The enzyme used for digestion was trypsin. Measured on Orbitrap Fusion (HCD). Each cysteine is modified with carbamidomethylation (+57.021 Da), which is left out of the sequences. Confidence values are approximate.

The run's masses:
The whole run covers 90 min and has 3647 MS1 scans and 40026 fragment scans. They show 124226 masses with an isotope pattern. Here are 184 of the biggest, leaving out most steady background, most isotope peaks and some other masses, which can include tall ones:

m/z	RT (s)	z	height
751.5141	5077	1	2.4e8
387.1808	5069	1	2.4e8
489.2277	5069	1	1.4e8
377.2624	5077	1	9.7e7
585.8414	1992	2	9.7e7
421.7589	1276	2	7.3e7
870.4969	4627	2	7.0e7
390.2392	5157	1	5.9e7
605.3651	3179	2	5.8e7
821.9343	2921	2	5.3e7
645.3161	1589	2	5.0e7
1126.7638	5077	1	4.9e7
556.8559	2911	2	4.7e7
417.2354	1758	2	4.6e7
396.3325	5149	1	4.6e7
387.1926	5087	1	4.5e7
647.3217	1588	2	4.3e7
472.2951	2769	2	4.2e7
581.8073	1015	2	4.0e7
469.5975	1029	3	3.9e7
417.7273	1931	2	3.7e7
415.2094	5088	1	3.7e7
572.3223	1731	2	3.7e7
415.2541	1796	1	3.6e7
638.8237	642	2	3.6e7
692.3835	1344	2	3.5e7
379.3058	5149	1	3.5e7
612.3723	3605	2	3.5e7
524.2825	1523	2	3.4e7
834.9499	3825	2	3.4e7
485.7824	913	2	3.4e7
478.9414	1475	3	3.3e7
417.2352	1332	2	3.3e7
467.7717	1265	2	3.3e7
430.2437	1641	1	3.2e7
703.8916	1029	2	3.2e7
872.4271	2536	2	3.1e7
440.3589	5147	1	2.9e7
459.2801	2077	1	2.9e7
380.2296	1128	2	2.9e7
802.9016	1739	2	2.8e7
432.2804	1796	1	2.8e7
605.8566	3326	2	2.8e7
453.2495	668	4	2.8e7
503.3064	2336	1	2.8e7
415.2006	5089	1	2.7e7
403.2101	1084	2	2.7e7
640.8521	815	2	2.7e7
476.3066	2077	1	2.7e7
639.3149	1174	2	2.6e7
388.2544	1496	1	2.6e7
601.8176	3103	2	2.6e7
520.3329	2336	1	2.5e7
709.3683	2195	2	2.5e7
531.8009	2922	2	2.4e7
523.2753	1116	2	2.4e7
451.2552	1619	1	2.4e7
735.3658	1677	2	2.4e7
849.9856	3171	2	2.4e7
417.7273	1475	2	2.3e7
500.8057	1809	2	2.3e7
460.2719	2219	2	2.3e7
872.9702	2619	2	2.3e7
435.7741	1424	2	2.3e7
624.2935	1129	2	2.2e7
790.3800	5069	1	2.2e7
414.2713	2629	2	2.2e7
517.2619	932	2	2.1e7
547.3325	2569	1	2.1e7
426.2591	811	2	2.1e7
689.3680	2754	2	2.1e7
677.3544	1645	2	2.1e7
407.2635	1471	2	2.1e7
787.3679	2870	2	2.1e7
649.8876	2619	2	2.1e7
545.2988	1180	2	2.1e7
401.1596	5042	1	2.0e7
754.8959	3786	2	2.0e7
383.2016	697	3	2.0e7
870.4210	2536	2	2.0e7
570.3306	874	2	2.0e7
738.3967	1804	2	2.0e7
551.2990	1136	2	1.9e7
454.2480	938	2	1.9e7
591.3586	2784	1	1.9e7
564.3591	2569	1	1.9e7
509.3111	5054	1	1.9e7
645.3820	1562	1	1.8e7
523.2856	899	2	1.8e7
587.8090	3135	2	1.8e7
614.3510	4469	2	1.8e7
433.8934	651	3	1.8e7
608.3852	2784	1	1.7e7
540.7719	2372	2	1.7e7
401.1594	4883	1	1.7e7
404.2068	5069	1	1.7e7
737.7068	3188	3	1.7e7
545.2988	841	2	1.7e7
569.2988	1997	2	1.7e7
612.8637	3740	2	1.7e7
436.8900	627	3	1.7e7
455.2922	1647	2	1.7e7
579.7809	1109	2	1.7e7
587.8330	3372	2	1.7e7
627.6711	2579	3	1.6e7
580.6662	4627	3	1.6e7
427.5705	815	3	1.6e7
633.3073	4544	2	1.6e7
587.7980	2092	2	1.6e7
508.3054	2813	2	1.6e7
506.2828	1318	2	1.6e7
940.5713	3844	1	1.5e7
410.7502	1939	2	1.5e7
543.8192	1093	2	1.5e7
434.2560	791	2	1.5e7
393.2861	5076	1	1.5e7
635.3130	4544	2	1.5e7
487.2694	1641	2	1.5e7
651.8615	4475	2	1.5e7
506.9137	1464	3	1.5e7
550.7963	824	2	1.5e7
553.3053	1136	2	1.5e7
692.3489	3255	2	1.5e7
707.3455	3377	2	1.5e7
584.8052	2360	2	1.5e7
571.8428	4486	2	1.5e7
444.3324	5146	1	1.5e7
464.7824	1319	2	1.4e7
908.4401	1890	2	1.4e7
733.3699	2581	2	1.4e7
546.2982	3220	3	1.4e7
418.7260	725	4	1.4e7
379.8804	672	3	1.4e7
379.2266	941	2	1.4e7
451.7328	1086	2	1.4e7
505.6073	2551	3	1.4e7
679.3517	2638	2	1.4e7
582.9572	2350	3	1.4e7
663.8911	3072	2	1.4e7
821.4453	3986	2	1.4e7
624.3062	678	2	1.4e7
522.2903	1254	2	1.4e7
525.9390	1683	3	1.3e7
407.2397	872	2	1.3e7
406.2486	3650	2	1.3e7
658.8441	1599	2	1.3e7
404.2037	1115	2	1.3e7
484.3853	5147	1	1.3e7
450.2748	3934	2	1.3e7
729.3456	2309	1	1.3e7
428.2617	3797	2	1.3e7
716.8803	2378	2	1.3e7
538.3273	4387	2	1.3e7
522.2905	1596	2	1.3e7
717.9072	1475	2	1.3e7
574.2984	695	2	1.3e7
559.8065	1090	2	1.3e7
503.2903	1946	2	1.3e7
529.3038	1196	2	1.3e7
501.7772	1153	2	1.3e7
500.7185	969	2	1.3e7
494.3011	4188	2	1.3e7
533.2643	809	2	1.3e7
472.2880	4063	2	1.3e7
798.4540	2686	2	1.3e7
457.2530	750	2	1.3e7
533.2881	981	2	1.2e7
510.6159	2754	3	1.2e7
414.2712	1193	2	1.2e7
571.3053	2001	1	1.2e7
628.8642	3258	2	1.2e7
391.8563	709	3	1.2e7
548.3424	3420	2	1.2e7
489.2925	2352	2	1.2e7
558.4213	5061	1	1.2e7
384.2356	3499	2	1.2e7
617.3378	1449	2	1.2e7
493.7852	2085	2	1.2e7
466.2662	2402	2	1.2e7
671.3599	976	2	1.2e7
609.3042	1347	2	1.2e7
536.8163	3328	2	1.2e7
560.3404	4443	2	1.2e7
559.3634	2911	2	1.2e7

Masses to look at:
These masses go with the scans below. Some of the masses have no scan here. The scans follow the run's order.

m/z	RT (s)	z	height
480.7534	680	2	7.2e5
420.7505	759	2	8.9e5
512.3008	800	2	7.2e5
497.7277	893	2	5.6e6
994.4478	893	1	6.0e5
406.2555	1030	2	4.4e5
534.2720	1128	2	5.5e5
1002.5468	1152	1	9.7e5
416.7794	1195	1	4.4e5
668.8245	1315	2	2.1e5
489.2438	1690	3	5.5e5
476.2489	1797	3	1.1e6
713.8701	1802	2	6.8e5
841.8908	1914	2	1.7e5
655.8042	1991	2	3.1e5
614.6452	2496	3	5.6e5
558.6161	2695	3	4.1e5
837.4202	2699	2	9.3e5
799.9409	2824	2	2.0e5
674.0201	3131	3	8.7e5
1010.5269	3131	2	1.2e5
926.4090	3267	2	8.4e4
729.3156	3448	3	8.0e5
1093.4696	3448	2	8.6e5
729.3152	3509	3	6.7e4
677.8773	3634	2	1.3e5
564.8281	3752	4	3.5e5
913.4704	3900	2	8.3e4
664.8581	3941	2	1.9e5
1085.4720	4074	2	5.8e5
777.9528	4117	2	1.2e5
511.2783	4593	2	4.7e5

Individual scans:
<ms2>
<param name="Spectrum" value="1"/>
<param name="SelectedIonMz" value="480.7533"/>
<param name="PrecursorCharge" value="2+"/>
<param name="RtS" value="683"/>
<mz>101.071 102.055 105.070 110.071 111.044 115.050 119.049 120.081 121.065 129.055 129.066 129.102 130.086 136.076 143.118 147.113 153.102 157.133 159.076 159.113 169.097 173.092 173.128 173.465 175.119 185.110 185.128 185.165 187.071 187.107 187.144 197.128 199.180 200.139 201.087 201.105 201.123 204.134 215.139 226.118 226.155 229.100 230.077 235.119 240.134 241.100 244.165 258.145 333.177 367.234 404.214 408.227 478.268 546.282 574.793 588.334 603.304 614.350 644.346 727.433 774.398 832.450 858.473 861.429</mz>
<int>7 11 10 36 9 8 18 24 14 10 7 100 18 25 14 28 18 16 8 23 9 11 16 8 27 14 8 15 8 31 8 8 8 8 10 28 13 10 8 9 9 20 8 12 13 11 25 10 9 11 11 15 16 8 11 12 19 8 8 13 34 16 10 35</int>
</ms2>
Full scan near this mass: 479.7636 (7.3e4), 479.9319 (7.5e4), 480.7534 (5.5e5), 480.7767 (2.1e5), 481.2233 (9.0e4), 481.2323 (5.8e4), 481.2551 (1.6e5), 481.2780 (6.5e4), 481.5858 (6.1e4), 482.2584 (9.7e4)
Peaks accounted for: 147.113 y1 +K; 333.177 y3 +GE; 404.214 y4 +A; 588.334 y6 +AL; 774.398 y8 +GE; 861.429 y9 +S; 187.107 b2 +VS; 129.102 y1-H2O; 130.086 y1-NH3; 258.145 y2-H2O; 169.097 b2-H2O; 226.118 b3-H2O; 159.113 a2; 102.055 immonium E
Match: VSGEALAGEK
Match probability: 0.99
Could also be: -

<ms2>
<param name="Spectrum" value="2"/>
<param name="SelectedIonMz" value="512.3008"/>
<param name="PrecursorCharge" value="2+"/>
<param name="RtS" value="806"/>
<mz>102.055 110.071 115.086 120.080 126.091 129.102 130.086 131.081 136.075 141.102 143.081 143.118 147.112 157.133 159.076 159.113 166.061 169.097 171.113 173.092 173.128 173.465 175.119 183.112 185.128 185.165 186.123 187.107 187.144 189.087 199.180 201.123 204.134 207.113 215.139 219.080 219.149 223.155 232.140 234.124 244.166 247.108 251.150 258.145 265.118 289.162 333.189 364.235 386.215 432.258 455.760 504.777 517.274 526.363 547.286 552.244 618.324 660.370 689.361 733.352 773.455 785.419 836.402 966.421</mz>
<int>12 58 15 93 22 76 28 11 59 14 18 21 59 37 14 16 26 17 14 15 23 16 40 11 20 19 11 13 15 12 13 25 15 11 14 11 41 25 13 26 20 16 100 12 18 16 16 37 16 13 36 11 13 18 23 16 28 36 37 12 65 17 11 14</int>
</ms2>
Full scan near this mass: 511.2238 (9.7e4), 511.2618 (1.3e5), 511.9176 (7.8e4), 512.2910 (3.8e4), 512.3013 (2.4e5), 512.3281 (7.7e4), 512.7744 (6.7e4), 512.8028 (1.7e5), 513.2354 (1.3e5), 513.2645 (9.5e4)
Peaks accounted for: 147.112 y1 +K; 204.134 y2 +G; 547.286 y6; 660.370 y7 +L; 773.455 y8 +L; 455.760 y9^2 +H; 251.150 b2 +LH; 364.235 b3 +L; 129.102 y1-H2O; 130.086 y1-NH3; 186.123 y2-H2O; 187.107 y2-NH3; 223.155 a2; 110.071 immonium H
Match: LHLLAGQSGK
Match probability: 0.50
Could also be: IHLLAGQSGK (0.50)

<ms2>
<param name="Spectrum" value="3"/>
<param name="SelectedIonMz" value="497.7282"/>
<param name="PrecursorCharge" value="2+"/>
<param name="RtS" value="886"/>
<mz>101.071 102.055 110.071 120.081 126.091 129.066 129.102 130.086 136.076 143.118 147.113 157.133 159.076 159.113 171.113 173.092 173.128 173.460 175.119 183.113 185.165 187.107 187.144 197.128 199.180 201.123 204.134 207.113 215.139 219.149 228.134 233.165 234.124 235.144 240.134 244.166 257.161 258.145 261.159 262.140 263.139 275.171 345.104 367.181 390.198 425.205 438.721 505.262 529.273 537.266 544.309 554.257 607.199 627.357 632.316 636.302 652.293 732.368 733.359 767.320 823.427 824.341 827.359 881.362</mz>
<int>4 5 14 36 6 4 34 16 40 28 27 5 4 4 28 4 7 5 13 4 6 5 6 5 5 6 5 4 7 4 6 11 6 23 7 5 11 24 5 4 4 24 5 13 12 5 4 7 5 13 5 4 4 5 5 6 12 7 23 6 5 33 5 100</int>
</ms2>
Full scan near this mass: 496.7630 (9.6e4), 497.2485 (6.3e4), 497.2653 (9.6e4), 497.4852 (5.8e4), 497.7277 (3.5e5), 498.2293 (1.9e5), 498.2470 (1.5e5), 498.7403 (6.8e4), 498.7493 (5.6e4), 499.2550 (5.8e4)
Peaks accounted for: 147.113 y1 +K; 275.171 y2 +Q; 390.198 y3 +D; 537.266 y4 +F; 652.293 y5 +D; 767.320 y6 +D; 824.341 y7 +G; 881.362 y8 +G; 171.113 b2 +LG; 228.134 b3 +G; 129.102 y1-H2O; 130.086 y1-NH3; 257.161 y2-H2O; 258.145 y2-NH3; 143.118 a2; 345.104 int. GGDD; 101.071 immonium Q; 120.081 immonium F
Match: LGGDDFDQK
Match probability: 0.99
Could also be: -

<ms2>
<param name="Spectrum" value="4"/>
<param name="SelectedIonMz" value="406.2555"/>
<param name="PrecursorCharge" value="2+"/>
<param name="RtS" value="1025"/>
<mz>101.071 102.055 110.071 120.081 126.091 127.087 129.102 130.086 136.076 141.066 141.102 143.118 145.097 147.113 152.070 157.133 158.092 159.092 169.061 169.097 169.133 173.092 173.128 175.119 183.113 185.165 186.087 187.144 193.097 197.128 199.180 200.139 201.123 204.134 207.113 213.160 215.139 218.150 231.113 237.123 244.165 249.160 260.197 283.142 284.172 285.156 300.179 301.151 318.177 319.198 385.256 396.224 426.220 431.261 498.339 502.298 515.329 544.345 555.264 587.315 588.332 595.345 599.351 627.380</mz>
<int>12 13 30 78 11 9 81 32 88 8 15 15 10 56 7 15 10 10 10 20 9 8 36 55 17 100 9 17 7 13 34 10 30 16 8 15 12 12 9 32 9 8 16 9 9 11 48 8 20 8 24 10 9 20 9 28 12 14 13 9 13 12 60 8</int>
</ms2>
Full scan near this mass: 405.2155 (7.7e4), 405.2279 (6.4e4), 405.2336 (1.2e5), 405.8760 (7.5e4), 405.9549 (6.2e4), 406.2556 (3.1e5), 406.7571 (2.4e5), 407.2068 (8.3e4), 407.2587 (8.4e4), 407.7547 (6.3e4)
Peaks accounted for: 147.113 y1 +K; 204.134 y2 +G; 318.177 y3 +N; 431.261 y4 +L; 502.298 y5 +A; 599.351 y6 +P; 300.179 y6^2; 213.160 b2 +VI; 129.102 y1-H2O; 130.086 y1-NH3; 301.151 y3-NH3; 185.165 a2; 285.156 int. LNG; 396.224 int. PALN
Match: VIPALNGK
Match probability: 0.95
Could also be: -

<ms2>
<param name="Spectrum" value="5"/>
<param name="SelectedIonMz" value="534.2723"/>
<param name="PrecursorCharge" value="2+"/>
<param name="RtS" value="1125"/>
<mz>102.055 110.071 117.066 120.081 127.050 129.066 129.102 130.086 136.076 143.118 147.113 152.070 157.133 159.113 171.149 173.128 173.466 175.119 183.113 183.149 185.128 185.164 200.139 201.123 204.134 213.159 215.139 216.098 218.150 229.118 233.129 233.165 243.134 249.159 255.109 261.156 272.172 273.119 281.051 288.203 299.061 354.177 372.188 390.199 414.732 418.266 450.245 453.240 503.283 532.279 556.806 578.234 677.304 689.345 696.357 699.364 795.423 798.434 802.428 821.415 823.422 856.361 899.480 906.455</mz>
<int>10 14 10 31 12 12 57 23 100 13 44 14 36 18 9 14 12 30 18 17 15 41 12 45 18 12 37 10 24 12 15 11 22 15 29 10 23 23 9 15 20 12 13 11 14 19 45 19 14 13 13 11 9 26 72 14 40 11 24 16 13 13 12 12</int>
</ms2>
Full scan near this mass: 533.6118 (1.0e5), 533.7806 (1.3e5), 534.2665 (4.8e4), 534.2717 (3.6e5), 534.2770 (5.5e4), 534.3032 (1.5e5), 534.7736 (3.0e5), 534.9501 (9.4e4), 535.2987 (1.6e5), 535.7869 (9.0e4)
Peaks accounted for: 147.113 y1 +K; 218.150 y2 +A; 418.266 y4 +SL; 696.357 y6 +YD; 795.423 y7 +V; 273.119 b3 +GSQ; 372.188 b4 +V; 129.102 y1-H2O; 130.086 y1-NH3; 200.139 y2-H2O; 201.123 y2-NH3; 906.455 y8-NH3; 453.240 y8-H2O^2; 127.050 b2-H2O; 255.109 b3-H2O; 354.177 b4-H2O; 117.066 a2; 136.076 immonium Y
Match: GSQVYDSLAK
Match probability: 0.99
Could also be: -

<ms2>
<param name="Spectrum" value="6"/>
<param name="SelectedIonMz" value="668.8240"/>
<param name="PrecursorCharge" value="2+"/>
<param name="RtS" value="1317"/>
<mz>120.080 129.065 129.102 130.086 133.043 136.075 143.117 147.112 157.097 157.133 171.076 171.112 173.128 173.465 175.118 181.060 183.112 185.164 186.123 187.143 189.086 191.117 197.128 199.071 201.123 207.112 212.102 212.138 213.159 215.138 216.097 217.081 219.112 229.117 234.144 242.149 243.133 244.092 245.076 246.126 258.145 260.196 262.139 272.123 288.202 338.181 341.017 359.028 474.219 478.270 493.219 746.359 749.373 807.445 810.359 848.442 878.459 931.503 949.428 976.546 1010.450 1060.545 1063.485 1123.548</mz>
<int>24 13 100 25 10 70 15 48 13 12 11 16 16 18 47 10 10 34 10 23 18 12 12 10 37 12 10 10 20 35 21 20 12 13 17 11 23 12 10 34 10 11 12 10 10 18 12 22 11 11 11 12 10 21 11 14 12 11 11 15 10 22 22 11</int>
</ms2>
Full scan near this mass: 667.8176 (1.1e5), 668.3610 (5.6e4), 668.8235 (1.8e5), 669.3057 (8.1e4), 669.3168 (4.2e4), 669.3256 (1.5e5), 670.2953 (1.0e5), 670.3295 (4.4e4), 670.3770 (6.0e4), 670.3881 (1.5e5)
Peaks accounted for: 147.112 y1 +K; 234.144 y2 +S; 478.270 y4 +ML; 878.459 y8; 216.097 b2 +TN; 129.102 y1-H2O; 130.086 y1-NH3; 199.071 b2-NH3
Match: TNDQEGTIMLSK
Match probability: 0.90
Could also be: -

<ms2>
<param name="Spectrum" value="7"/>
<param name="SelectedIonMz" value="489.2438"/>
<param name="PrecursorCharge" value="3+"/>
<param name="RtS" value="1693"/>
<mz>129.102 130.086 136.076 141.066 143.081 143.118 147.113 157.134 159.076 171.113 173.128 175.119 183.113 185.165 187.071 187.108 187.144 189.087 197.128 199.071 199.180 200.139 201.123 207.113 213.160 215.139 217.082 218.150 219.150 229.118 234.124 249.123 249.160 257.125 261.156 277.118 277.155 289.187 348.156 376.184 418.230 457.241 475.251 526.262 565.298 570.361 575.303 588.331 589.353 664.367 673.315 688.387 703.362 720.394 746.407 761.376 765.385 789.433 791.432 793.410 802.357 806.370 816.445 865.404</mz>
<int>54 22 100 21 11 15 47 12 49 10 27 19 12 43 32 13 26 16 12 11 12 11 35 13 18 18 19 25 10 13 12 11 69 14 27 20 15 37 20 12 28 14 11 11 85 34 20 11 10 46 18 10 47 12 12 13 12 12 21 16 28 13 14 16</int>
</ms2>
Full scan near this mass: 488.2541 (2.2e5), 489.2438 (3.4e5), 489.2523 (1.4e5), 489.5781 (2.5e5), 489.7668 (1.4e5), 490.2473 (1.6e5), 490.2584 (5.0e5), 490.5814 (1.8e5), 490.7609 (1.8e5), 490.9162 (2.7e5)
Peaks accounted for: 147.113 y1 +K; 218.150 y2 +A; 289.187 y3 +A; 418.230 y4 +E; 565.298 y5 +F; 664.367 y6 +V; 793.410 y7 +E; 457.241 b4; 673.315 b6 +SE; 802.357 b7 +E; 129.102 y1-H2O; 130.086 y1-NH3; 200.139 y2-H2O; 201.123 y2-NH3; 526.262 b5-H2O; 348.156 int. FEA; 376.184 int. EVF
Match: KNDVSEEVFEAAK
Match probability: 0.99
Could also be: -

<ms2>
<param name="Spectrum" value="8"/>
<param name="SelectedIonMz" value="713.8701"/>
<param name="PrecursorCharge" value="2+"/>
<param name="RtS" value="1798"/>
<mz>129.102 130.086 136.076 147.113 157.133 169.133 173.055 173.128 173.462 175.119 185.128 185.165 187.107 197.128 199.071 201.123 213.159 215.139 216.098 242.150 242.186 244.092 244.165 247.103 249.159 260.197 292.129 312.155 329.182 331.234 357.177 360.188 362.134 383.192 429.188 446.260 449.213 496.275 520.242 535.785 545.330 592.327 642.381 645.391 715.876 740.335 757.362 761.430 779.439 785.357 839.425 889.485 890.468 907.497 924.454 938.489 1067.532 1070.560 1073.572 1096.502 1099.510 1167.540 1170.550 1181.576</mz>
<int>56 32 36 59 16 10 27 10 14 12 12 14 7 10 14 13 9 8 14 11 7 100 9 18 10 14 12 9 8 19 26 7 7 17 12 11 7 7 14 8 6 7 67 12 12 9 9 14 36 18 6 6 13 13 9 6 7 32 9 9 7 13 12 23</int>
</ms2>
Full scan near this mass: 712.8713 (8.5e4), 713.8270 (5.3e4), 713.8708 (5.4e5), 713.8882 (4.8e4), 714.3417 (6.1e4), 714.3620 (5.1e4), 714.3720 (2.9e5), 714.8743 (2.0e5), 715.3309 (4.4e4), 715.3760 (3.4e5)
Peaks accounted for: 147.113 y1 +K; 260.197 y2 +I; 331.234 y3 +A; 446.260 y4 +D; 545.330 y5 +V; 642.381 y6 +P; 779.439 y7 +H; 907.497 y8 +Q; 1070.560 y9 +Y; 535.785 y9^2; 592.327 y10^2 +L; 173.055 b2 +DG; 244.092 b3 +A; 357.177 b4 +L; 520.242 b5 +Y; 785.357 b7 +QH; 1096.502 b10 +PVD; 1167.540 b11 +A; 129.102 y1-H2O; 130.086 y1-NH3; 242.186 y2-H2O; 761.430 y7-H2O; 889.485 y8-H2O; 890.468 y8-NH3; 216.098 a3; 329.182 a4; 757.362 a7; 157.133 int. AL-CO; 169.133 int. PV-CO; 185.128 int. AL; 197.128 int. PV; 242.150 int. GAL; 292.129 int. YQ; 312.155 int. PVD; 383.192 int. PVDA; 429.188 int. YQH; 449.213 int. HPVD; 496.275 int. PVDAI; 136.076 immonium Y
Match: DGALYQHPVDAIK
Match probability: 0.99
Could also be: -

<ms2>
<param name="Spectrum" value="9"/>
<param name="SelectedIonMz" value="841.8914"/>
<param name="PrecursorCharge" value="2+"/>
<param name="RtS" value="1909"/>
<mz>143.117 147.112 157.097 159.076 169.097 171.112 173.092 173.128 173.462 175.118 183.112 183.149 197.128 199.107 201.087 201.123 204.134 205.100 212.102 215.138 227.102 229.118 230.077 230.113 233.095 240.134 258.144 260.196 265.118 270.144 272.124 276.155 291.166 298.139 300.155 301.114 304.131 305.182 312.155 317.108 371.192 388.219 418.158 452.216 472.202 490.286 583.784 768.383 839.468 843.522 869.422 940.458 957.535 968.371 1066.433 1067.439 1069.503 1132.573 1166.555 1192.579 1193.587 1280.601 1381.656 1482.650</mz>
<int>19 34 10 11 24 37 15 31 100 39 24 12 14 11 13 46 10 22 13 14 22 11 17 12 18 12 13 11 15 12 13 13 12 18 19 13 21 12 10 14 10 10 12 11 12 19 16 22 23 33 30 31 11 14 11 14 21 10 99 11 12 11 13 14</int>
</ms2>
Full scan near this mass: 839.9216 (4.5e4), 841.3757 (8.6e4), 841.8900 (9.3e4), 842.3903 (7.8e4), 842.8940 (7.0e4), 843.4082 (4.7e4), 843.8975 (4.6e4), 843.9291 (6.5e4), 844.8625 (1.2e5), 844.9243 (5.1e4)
Peaks accounted for: 147.112 y1 +K; 276.155 y2 +E; 490.286 y4 +TL; 869.422 y7 +TYD; 940.458 y8 +A; 1069.503 y9 +E; 1166.555 y10 +P; 583.784 y10^2; 1280.601 y11 +N; 1482.650 y13 +SD; 201.123 b2 +VT; 258.144 y2-H2O; 183.112 b2-H2O; 270.144 b3-H2O; 173.128 a2; 298.139 int. PEA; 317.108 int. SDN; 418.158 int. TSDN
Match: VTSDNPEATYDTLEK
Match probability: 0.99
Could also be: -

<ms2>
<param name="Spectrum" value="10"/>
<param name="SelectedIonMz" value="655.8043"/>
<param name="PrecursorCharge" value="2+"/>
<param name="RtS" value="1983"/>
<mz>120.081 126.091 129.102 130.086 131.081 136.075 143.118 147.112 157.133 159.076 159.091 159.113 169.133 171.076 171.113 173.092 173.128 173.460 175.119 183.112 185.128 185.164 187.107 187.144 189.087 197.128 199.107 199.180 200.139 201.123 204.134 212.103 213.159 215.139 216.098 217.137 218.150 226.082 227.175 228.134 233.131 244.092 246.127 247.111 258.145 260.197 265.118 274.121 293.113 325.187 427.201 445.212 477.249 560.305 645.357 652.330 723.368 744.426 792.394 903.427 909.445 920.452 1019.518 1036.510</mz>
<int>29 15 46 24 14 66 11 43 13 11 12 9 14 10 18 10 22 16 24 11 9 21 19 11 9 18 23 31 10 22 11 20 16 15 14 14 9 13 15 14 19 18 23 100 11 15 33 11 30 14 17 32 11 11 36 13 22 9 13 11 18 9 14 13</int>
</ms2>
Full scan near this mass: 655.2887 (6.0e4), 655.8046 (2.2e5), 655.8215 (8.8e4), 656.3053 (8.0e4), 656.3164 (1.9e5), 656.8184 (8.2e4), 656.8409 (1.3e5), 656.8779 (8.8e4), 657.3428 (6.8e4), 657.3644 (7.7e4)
Peaks accounted for: 147.112 y1 +K; 260.197 y2 +I; 652.330 y5 +YND; 723.368 y6 +A; 909.445 y7 +W; 159.076 b2 +SA; 129.102 y1-H2O; 130.086 y1-NH3; 131.081 a2; 136.075 immonium Y; 159.091 immonium W
Match: SANEWAYNDIK
Match probability: 0.99
Could also be: -

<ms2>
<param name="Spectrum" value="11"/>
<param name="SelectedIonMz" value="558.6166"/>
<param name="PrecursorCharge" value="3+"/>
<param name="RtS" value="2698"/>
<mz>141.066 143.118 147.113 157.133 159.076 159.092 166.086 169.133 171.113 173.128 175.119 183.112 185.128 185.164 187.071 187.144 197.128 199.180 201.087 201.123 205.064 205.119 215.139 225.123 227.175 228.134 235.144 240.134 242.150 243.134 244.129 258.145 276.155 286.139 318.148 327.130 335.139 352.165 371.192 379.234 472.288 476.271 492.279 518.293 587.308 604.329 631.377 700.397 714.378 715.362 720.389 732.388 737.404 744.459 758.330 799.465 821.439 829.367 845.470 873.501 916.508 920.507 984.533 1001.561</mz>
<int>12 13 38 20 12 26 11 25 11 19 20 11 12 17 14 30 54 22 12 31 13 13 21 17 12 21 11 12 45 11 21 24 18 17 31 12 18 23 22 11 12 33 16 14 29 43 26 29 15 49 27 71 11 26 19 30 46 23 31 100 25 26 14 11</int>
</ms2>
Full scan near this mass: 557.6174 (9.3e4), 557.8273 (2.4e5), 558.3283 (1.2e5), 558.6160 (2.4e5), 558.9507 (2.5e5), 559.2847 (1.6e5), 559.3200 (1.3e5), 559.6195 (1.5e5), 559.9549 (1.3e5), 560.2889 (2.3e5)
Peaks accounted for: 147.113 y1 +K; 276.155 y2 +E; 476.271 y4 +SL; 604.329 y5 +Q; 732.388 y6 +Q; 845.470 y7 +L; 916.508 y8 +A; 187.071 b2 +AD; 286.139 b3 +V; 758.330 b8; 829.367 b9 +A; 587.308 y5-NH3; 714.378 y6-H2O; 715.362 y6-NH3; 159.076 a2; 258.145 a3
Match: ADVQGSAEALQQSLEK
Match probability: 0.99
Could also be: -

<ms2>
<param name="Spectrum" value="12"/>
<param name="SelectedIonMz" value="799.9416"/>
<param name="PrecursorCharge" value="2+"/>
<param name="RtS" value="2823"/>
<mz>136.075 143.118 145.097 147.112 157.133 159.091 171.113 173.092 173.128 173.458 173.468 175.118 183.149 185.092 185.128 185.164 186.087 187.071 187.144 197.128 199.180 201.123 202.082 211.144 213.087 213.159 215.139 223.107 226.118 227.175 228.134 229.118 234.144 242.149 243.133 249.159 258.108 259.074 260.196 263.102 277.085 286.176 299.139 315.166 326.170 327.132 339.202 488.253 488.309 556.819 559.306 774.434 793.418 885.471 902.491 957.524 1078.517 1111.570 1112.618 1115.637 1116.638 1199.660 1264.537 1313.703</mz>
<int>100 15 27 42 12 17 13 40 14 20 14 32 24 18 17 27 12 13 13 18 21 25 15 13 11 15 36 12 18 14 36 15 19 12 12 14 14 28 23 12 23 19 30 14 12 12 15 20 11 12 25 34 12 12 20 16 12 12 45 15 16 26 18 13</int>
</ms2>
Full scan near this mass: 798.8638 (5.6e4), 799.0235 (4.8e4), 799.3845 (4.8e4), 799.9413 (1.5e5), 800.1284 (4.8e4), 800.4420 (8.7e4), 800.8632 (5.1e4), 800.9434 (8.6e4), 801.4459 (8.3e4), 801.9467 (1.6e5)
Peaks accounted for: 147.112 y1 +K; 260.196 y2 +I; 488.309 y4 +DI; 774.434 y8; 902.491 y9 +Q; 1112.618 y11 +PI; 556.819 y11^2; 1199.660 y12 +S; 1313.703 y13 +N; 173.092 b2 +TA; 286.176 b3 +I; 1111.570 b12; 885.471 y9-NH3; 145.097 a2; 258.108 int. AAD; 315.166 int. INS; 339.202 int. PIQ
Match: TAINSPIQGSAADIIK
Match probability: 0.99
Could also be: -

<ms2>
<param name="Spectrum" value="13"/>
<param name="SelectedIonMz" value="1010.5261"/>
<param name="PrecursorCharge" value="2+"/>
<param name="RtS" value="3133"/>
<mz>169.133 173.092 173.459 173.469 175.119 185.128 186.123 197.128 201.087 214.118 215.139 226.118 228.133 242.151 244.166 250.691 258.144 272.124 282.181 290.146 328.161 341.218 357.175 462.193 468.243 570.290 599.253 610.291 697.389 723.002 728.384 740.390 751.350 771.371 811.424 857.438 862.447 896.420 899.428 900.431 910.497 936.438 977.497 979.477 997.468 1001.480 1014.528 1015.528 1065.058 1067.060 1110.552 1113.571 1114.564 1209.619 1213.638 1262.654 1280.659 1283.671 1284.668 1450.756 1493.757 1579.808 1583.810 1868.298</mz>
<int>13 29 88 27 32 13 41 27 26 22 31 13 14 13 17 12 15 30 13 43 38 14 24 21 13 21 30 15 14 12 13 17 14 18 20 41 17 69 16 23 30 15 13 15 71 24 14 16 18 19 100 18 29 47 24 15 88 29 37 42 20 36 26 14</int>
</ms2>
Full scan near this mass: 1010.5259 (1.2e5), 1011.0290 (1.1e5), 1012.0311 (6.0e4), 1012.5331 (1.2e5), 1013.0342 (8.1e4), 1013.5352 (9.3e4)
Peaks accounted for: 175.119 y1 +R; 290.146 y2 +D; 462.193 y4 +GD; 599.253 y5 +H; 896.420 y8 +PTV; 997.468 y9 +T; 1110.552 y10 +I; 1209.619 y11 +V; 1280.659 y12 +A; 1450.756 y14 +GL; 1579.808 y15 +E; 214.118 b2 +NV; 328.161 b4 +GG; 570.290 b6 +IE; 740.390 b8 +GL; 811.424 b9 +A; 910.497 b10 +V; 1262.654 y12-H2O; 857.438 b18-NH3^2; 186.123 a2; 185.128 int. LA; 197.128 int. IT-H2O; 215.139 int. IT; 228.133 int. GGI; 242.151 int. GLA; 341.218 int. GLAV; 357.175 int. GGIE
Match: NVGGIEGLAVITPTVHGDDR
Match probability: 0.99
Could also be: -

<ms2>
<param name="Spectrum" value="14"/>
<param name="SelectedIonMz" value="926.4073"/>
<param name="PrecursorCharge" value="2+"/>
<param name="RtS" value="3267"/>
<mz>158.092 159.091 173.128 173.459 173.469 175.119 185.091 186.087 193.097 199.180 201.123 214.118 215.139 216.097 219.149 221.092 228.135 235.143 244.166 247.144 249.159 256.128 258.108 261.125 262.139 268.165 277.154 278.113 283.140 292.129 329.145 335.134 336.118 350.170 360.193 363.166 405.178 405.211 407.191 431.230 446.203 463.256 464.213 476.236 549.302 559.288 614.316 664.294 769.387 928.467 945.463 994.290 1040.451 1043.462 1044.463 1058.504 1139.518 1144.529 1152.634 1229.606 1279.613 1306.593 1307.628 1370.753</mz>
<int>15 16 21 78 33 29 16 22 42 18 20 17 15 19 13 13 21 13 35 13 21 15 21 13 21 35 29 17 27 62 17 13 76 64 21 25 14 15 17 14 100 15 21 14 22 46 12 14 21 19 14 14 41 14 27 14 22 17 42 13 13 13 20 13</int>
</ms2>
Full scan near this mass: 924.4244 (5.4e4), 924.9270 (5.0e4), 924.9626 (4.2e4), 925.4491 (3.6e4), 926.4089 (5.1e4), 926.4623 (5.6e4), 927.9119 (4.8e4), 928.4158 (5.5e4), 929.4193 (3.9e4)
Peaks accounted for: 262.139 y2 +DK; 476.236 y4 +VD; 1040.451 y9; 1139.518 y10 +V; 221.092 b2 +GY; 336.118 b3 +D; 193.097 a2
Match: GYDVNYVSNFTDVDDK picked at isotope +1
Match probability: 0.70
Could also be: -

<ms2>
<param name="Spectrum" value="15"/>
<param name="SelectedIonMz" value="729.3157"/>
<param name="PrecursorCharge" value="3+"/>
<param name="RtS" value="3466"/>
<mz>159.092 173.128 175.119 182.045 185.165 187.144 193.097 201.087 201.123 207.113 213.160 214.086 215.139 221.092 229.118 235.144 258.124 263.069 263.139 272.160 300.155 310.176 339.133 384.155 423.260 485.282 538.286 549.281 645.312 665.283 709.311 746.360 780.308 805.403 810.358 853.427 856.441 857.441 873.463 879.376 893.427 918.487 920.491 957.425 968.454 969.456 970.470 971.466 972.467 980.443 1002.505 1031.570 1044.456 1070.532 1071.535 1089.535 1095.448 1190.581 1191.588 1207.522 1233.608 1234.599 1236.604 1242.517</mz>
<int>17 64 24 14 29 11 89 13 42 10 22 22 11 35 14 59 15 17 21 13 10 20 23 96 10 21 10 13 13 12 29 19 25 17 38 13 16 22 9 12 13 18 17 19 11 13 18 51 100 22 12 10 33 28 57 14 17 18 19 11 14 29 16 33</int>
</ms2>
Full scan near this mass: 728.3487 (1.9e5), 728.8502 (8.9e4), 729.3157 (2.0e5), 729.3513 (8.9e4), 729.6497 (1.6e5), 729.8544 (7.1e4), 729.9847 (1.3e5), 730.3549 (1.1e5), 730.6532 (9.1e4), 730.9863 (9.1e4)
Peaks accounted for: 175.119 y1 +R; 549.281 y4 +QM[+15.9949]V; 709.311 y5 +C; 810.358 y6 +T; 957.425 y7 +F; 1044.456 y8 +S; 1207.522 y9 +Y; 201.123 b2 +TV; 272.160 b3 +A; 485.282 y4-CH4SO; 645.312 y5-CH4SO; 746.360 y6-CH4SO; 893.427 y7-CH4SO; 173.128 a2; 159.092 immonium W
Match: TVAWYDNEYSFTCQM[+15.9949]VR
Match probability: 0.99
Could also be: -

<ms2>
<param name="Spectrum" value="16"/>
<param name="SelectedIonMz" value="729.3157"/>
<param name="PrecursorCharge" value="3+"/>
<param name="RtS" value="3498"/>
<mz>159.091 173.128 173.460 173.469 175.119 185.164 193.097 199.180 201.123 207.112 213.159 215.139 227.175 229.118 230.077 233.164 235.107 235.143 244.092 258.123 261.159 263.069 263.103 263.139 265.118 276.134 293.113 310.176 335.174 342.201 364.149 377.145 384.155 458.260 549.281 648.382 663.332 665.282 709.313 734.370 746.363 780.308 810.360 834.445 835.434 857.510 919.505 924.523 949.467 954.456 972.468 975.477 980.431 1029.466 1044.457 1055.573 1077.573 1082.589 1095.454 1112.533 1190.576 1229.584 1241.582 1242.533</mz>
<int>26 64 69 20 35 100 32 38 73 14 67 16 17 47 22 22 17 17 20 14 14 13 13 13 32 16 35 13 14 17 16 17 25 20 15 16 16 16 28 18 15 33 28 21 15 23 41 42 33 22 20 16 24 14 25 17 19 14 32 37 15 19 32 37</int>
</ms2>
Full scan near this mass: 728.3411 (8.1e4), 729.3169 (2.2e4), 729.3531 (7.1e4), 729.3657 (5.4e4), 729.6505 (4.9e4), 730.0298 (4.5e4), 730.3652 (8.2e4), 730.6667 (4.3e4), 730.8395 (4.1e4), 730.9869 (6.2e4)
The same precursor as scan 15. Shared peaks include that scan's b2, y1, y4, y5, y6 and y8.
Peaks accounted for: 175.119 y1 +R; 549.281 y4 +QM[+15.9949]V; 709.313 y5 +C; 810.360 y6 +T; 1044.457 y8 +SF; 201.123 b2 +TV; 746.363 y6-CH4SO; 173.128 a2; 159.091 immonium W
Match: TVAWYDNEYSFTCQM[+15.9949]VR
Match probability: 0.90
Could also be: -

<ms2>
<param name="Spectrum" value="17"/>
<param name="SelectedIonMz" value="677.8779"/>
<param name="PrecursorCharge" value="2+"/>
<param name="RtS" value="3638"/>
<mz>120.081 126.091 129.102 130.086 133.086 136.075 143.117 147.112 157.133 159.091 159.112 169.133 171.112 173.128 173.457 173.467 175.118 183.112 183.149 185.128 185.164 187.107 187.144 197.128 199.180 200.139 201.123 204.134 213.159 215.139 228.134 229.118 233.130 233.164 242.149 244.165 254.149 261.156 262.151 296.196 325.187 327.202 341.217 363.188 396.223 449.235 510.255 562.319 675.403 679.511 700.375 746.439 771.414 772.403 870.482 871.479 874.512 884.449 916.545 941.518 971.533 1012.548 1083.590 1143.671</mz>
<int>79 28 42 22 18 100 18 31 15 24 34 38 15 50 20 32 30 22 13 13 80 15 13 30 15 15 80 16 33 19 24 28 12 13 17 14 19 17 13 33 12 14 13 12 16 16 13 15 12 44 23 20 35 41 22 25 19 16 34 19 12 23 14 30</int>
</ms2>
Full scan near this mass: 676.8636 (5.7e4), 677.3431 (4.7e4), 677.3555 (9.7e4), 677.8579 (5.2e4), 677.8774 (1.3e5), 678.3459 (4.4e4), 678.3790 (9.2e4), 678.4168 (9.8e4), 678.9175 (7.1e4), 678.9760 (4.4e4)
Peaks accounted for: 175.118 y1 +R; 700.375 y5; 771.414 y6 +A; 870.482 y7 +V; 941.518 y8 +A; 1012.548 y9 +A; 1083.590 y10 +A; 254.149 b3-H2O; 325.187 b4-H2O; 396.223 b5-H2O; 244.165 a3; 159.091 immonium W
Match: ASIAAAVAPLEWR
Match probability: 0.95
Could also be: -

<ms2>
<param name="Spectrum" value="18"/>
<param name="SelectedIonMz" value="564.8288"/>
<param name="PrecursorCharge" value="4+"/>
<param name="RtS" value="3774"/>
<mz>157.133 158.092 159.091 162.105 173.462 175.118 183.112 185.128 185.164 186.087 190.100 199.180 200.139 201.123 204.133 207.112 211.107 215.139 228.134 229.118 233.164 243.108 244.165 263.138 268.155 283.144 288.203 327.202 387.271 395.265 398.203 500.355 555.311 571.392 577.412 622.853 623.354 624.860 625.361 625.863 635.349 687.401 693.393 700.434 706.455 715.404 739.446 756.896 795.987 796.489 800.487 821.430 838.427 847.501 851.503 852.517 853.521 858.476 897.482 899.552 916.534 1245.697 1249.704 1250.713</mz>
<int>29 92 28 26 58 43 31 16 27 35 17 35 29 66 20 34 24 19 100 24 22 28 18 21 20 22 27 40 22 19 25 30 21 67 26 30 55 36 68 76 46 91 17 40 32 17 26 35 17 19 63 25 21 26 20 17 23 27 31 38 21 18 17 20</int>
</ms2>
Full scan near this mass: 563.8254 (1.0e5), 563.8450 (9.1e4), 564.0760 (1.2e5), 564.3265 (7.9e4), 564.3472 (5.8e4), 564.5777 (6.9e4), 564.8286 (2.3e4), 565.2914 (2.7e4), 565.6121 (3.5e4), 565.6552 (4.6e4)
Peaks accounted for: 175.118 y1 +R; 288.203 y2 +L; 387.271 y3 +V; 500.355 y4 +L; 571.392 y5 +A; 700.434 y6 +E; 847.501 y7 +F; 622.853 y11^2; 158.092 y1-NH3; 263.138 b5-H2O^2; 623.354 y11^2 iso1
Match: DADLKQLVKPGDKFEALVLR picked at isotope +1
Match probability: 0.90
Could also be: -

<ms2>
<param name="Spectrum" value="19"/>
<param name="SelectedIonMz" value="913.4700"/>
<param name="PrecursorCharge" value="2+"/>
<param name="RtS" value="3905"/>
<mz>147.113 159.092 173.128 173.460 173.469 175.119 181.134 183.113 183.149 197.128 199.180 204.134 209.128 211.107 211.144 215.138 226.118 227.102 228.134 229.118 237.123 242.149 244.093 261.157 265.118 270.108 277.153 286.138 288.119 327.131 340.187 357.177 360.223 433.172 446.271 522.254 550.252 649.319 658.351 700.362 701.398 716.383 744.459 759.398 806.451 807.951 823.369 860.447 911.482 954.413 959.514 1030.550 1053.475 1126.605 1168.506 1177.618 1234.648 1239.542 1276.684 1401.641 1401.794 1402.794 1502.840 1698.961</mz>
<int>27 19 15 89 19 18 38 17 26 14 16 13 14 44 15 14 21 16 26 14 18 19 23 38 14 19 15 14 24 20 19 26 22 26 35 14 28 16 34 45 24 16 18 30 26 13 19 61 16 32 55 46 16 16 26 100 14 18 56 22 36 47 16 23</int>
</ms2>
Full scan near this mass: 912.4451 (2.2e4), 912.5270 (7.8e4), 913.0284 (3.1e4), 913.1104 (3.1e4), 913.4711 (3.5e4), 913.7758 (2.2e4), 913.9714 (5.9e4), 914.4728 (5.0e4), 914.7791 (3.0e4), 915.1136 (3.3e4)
Peaks accounted for: 175.119 y1 +R; 446.271 y4 +IGT; 658.351 y6 +PD; 759.398 y7 +T; 860.447 y8 +T; 959.514 y9 +V; 1030.550 y10 +A; 1177.618 y11 +F; 1276.684 y12 +V; 288.119 b3 +ADT; 550.252 b5 +YV; 649.319 b6 +V; 270.108 b3-H2O; 433.172 b4-H2O; 522.254 a5; 286.138 int. DIG
Match: ADTYVVFAVTTPDIGTR
Match probability: 0.99
Could also be: -

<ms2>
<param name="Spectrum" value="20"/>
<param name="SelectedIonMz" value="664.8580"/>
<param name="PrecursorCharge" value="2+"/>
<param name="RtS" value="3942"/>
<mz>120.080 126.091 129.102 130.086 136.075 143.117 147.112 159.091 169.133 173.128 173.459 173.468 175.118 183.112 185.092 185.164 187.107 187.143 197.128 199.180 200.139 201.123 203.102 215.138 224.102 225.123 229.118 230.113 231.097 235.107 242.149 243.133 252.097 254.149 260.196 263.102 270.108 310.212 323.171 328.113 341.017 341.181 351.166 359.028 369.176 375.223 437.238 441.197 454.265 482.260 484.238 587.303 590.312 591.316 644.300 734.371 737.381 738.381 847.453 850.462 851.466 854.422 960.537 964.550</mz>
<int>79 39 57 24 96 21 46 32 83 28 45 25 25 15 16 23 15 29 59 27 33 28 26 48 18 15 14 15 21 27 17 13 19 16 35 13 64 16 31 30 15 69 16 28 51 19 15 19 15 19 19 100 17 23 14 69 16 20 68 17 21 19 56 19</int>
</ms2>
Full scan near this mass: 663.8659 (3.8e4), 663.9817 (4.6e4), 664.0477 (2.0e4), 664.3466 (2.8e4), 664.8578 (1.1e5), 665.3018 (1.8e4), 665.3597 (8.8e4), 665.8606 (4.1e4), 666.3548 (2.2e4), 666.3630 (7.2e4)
Peaks accounted for: 147.112 y1 +K; 260.196 y2 +L; 375.223 y3 +D; 587.303 y5 +PD; 734.371 y6 +F; 847.453 y7 +I; 960.537 y8 +I; 270.108 b3 +DGP; 369.176 b4 +V; 482.260 b5 +I; 129.102 y1-H2O; 130.086 y1-NH3; 252.097 b3-H2O; 351.166 b4-H2O; 341.181 a4; 454.265 a5; 254.149 int. GPV; 310.212 int. PVI; 328.113 int. PDD; 441.197 int. PDDL; 120.080 immonium F
Match: DGPVIIFPDDLK
Match probability: 0.75
Could also be: DGPVIIFPDDIK (0.25)

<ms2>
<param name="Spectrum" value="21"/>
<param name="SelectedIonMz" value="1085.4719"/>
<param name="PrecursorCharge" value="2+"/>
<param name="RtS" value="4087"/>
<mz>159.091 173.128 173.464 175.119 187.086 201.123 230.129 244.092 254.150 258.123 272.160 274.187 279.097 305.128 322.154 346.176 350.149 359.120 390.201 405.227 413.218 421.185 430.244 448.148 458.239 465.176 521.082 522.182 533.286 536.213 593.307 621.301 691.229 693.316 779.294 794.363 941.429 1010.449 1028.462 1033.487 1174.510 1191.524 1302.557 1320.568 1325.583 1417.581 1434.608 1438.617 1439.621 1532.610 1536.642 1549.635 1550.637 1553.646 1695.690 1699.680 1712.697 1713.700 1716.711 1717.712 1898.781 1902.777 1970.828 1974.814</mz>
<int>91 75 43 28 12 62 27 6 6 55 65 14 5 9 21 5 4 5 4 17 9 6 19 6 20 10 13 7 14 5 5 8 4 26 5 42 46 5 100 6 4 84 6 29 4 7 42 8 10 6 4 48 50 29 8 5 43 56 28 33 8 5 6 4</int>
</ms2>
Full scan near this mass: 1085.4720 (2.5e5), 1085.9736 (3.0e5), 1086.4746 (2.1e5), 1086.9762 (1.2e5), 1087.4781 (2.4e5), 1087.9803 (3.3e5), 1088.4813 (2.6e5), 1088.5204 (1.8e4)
Against scan 15, this peptide measures about 16.00 Da lighter. Shared peaks include that scan's b2, b3 and y1. Shifted by that mass: scan 15's y4 to 533.286, y5 to 693.316, y6 to 794.363, y7 to 941.429, y8 to 1028.462.
Peaks accounted for: 175.119 y1 +R; 274.187 y2 +V; 405.227 y3 +M; 533.286 y4 +Q; 693.316 y5 +C; 794.363 y6 +T; 941.429 y7 +F; 1028.462 y8 +S; 1191.524 y9 +Y; 1320.568 y10 +E; 1434.608 y11 +N; 1549.635 y12 +D; 1712.697 y13 +Y; 1898.781 y14 +W; 201.123 b2 +TV; 272.160 b3 +A; 458.239 b4 +W; 621.301 b5 +Y; 1010.449 y8-H2O; 1302.557 y10-H2O; 1417.581 y11-NH3; 1532.610 y12-NH3; 254.150 b3-H2O; 173.128 a2; 430.244 a4; 593.307 a5; 230.129 int. AW-CO; 244.092 int. NE; 258.123 int. AW; 279.097 int. YD; 322.154 int. WY-CO; 350.149 int. WY; 359.120 int. DNE; 421.185 int. AWY; 465.176 int. WYD; 522.182 int. YDNE; 536.213 int. AWYD; 159.091 immonium W; 1550.637 y12 iso1; 1713.700 y13 iso1
Match: TVAWYDNEYSFTCQMVR
Match probability: 0.99
Could also be: -

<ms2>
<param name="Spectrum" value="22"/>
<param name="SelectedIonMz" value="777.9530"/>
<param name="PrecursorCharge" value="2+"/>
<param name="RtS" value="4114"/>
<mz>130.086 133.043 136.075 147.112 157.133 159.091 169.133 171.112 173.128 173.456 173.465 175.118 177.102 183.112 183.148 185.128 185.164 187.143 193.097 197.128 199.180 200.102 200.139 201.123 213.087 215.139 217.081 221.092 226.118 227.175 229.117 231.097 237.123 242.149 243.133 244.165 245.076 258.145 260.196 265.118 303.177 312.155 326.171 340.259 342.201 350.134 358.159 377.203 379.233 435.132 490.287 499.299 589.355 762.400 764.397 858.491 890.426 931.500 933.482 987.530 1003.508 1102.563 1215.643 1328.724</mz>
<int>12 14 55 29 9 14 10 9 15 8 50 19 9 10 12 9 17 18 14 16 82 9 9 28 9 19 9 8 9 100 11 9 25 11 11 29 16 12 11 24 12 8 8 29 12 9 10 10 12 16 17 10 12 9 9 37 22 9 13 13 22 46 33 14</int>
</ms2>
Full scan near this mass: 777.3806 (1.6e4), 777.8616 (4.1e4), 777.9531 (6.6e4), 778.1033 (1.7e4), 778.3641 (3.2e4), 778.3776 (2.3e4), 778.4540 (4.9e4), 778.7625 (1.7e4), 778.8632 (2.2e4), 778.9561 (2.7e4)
Peaks accounted for: 147.112 y1 +K; 377.203 y3 +TE; 490.287 y4 +L; 589.355 y5 +V; 858.491 y8 +PTA; 987.530 y9 +E; 1102.563 y10 +D; 1215.643 y11 +L; 1328.724 y12 +I; 227.175 b2 +LL; 340.259 b3 +I; 130.086 y1-NH3; 258.145 y2-H2O; 199.180 a2; 342.201 int. ILD; 358.159 int. LDE
Match: LLILDEPTAVLTEK
Match probability: 0.99
Could also be: -

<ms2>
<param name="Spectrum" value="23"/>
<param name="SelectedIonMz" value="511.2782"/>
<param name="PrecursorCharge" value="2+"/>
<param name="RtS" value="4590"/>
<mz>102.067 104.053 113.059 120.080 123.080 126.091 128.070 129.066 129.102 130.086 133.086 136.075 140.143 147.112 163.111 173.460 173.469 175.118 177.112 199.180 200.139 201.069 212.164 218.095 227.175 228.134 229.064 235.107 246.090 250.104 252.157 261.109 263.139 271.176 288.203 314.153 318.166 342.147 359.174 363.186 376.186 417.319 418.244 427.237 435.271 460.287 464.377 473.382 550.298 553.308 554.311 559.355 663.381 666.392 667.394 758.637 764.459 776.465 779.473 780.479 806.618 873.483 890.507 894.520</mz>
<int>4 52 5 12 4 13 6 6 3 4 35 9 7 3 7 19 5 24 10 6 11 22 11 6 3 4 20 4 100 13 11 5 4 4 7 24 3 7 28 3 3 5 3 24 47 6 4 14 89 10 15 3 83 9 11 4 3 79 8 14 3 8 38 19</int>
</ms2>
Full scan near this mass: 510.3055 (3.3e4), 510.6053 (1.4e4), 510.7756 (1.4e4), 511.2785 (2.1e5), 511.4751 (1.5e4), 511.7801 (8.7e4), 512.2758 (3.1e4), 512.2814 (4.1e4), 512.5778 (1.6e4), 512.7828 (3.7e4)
Peaks accounted for: 175.118 y1 +R; 288.203 y2 +L; 435.271 y3 +F; 550.298 y4 +D; 663.381 y5 +L; 776.465 y6 +L; 890.507 y7 +N; 246.090 b2 +MN; 359.174 b3 +L; 271.176 y2-NH3; 418.244 y3-NH3; 873.483 y7-NH3; 229.064 b2-NH3; 342.147 b3-NH3; 218.095 a2; 199.180 int. LL-CO; 200.139 int. NL-CO; 227.175 int. LL; 228.134 int. NL; 376.186 int. LDF; 104.053 immonium M; 120.080 immonium F
Match: MNLLDFLR
Match probability: 0.99
Could also be: -

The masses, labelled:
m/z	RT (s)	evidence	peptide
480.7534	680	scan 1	VSGEALAGEK
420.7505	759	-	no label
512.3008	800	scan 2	LHLLAGQSGK (I or L uncertain)
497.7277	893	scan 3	LGGDDFDQK
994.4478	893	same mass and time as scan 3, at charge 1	LGGDDFDQK
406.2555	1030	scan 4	VIPALNGK
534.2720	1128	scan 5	GSQVYDSLAK
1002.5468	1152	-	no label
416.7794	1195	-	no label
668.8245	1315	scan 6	TNDQEGTIMLSK
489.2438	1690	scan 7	KNDVSEEVFEAAK
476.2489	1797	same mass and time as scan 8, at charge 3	DGALYQHPVDAIK
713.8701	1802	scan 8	DGALYQHPVDAIK
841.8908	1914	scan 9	VTSDNPEATYDTLEK
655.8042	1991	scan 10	SANEWAYNDIK
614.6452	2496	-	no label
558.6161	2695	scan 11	ADVQGSAEALQQSLEK
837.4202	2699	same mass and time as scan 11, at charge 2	ADVQGSAEALQQSLEK
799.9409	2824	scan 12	TAINSPIQGSAADIIK
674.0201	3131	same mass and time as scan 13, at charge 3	NVGGIEGLAVITPTVHGDDR
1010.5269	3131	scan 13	NVGGIEGLAVITPTVHGDDR
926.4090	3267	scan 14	GYDVNYVSNFTDVDDK picked at isotope +1 (uncertain)
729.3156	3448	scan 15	TVAWYDNEYSFTCQM[+15.9949]VR
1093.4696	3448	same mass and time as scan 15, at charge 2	TVAWYDNEYSFTCQM[+15.9949]VR
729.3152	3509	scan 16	TVAWYDNEYSFTCQM[+15.9949]VR
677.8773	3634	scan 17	ASIAAAVAPLEWR
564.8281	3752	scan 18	DADLKQLVKPGDKFEALVLR picked at isotope +1
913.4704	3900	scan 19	ADTYVVFAVTTPDIGTR
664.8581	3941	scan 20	DGPVIIFPDDLK (I or L uncertain)
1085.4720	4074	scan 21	TVAWYDNEYSFTCQMVR
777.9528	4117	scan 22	LLILDEPTAVLTEK
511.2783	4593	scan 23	MNLLDFLR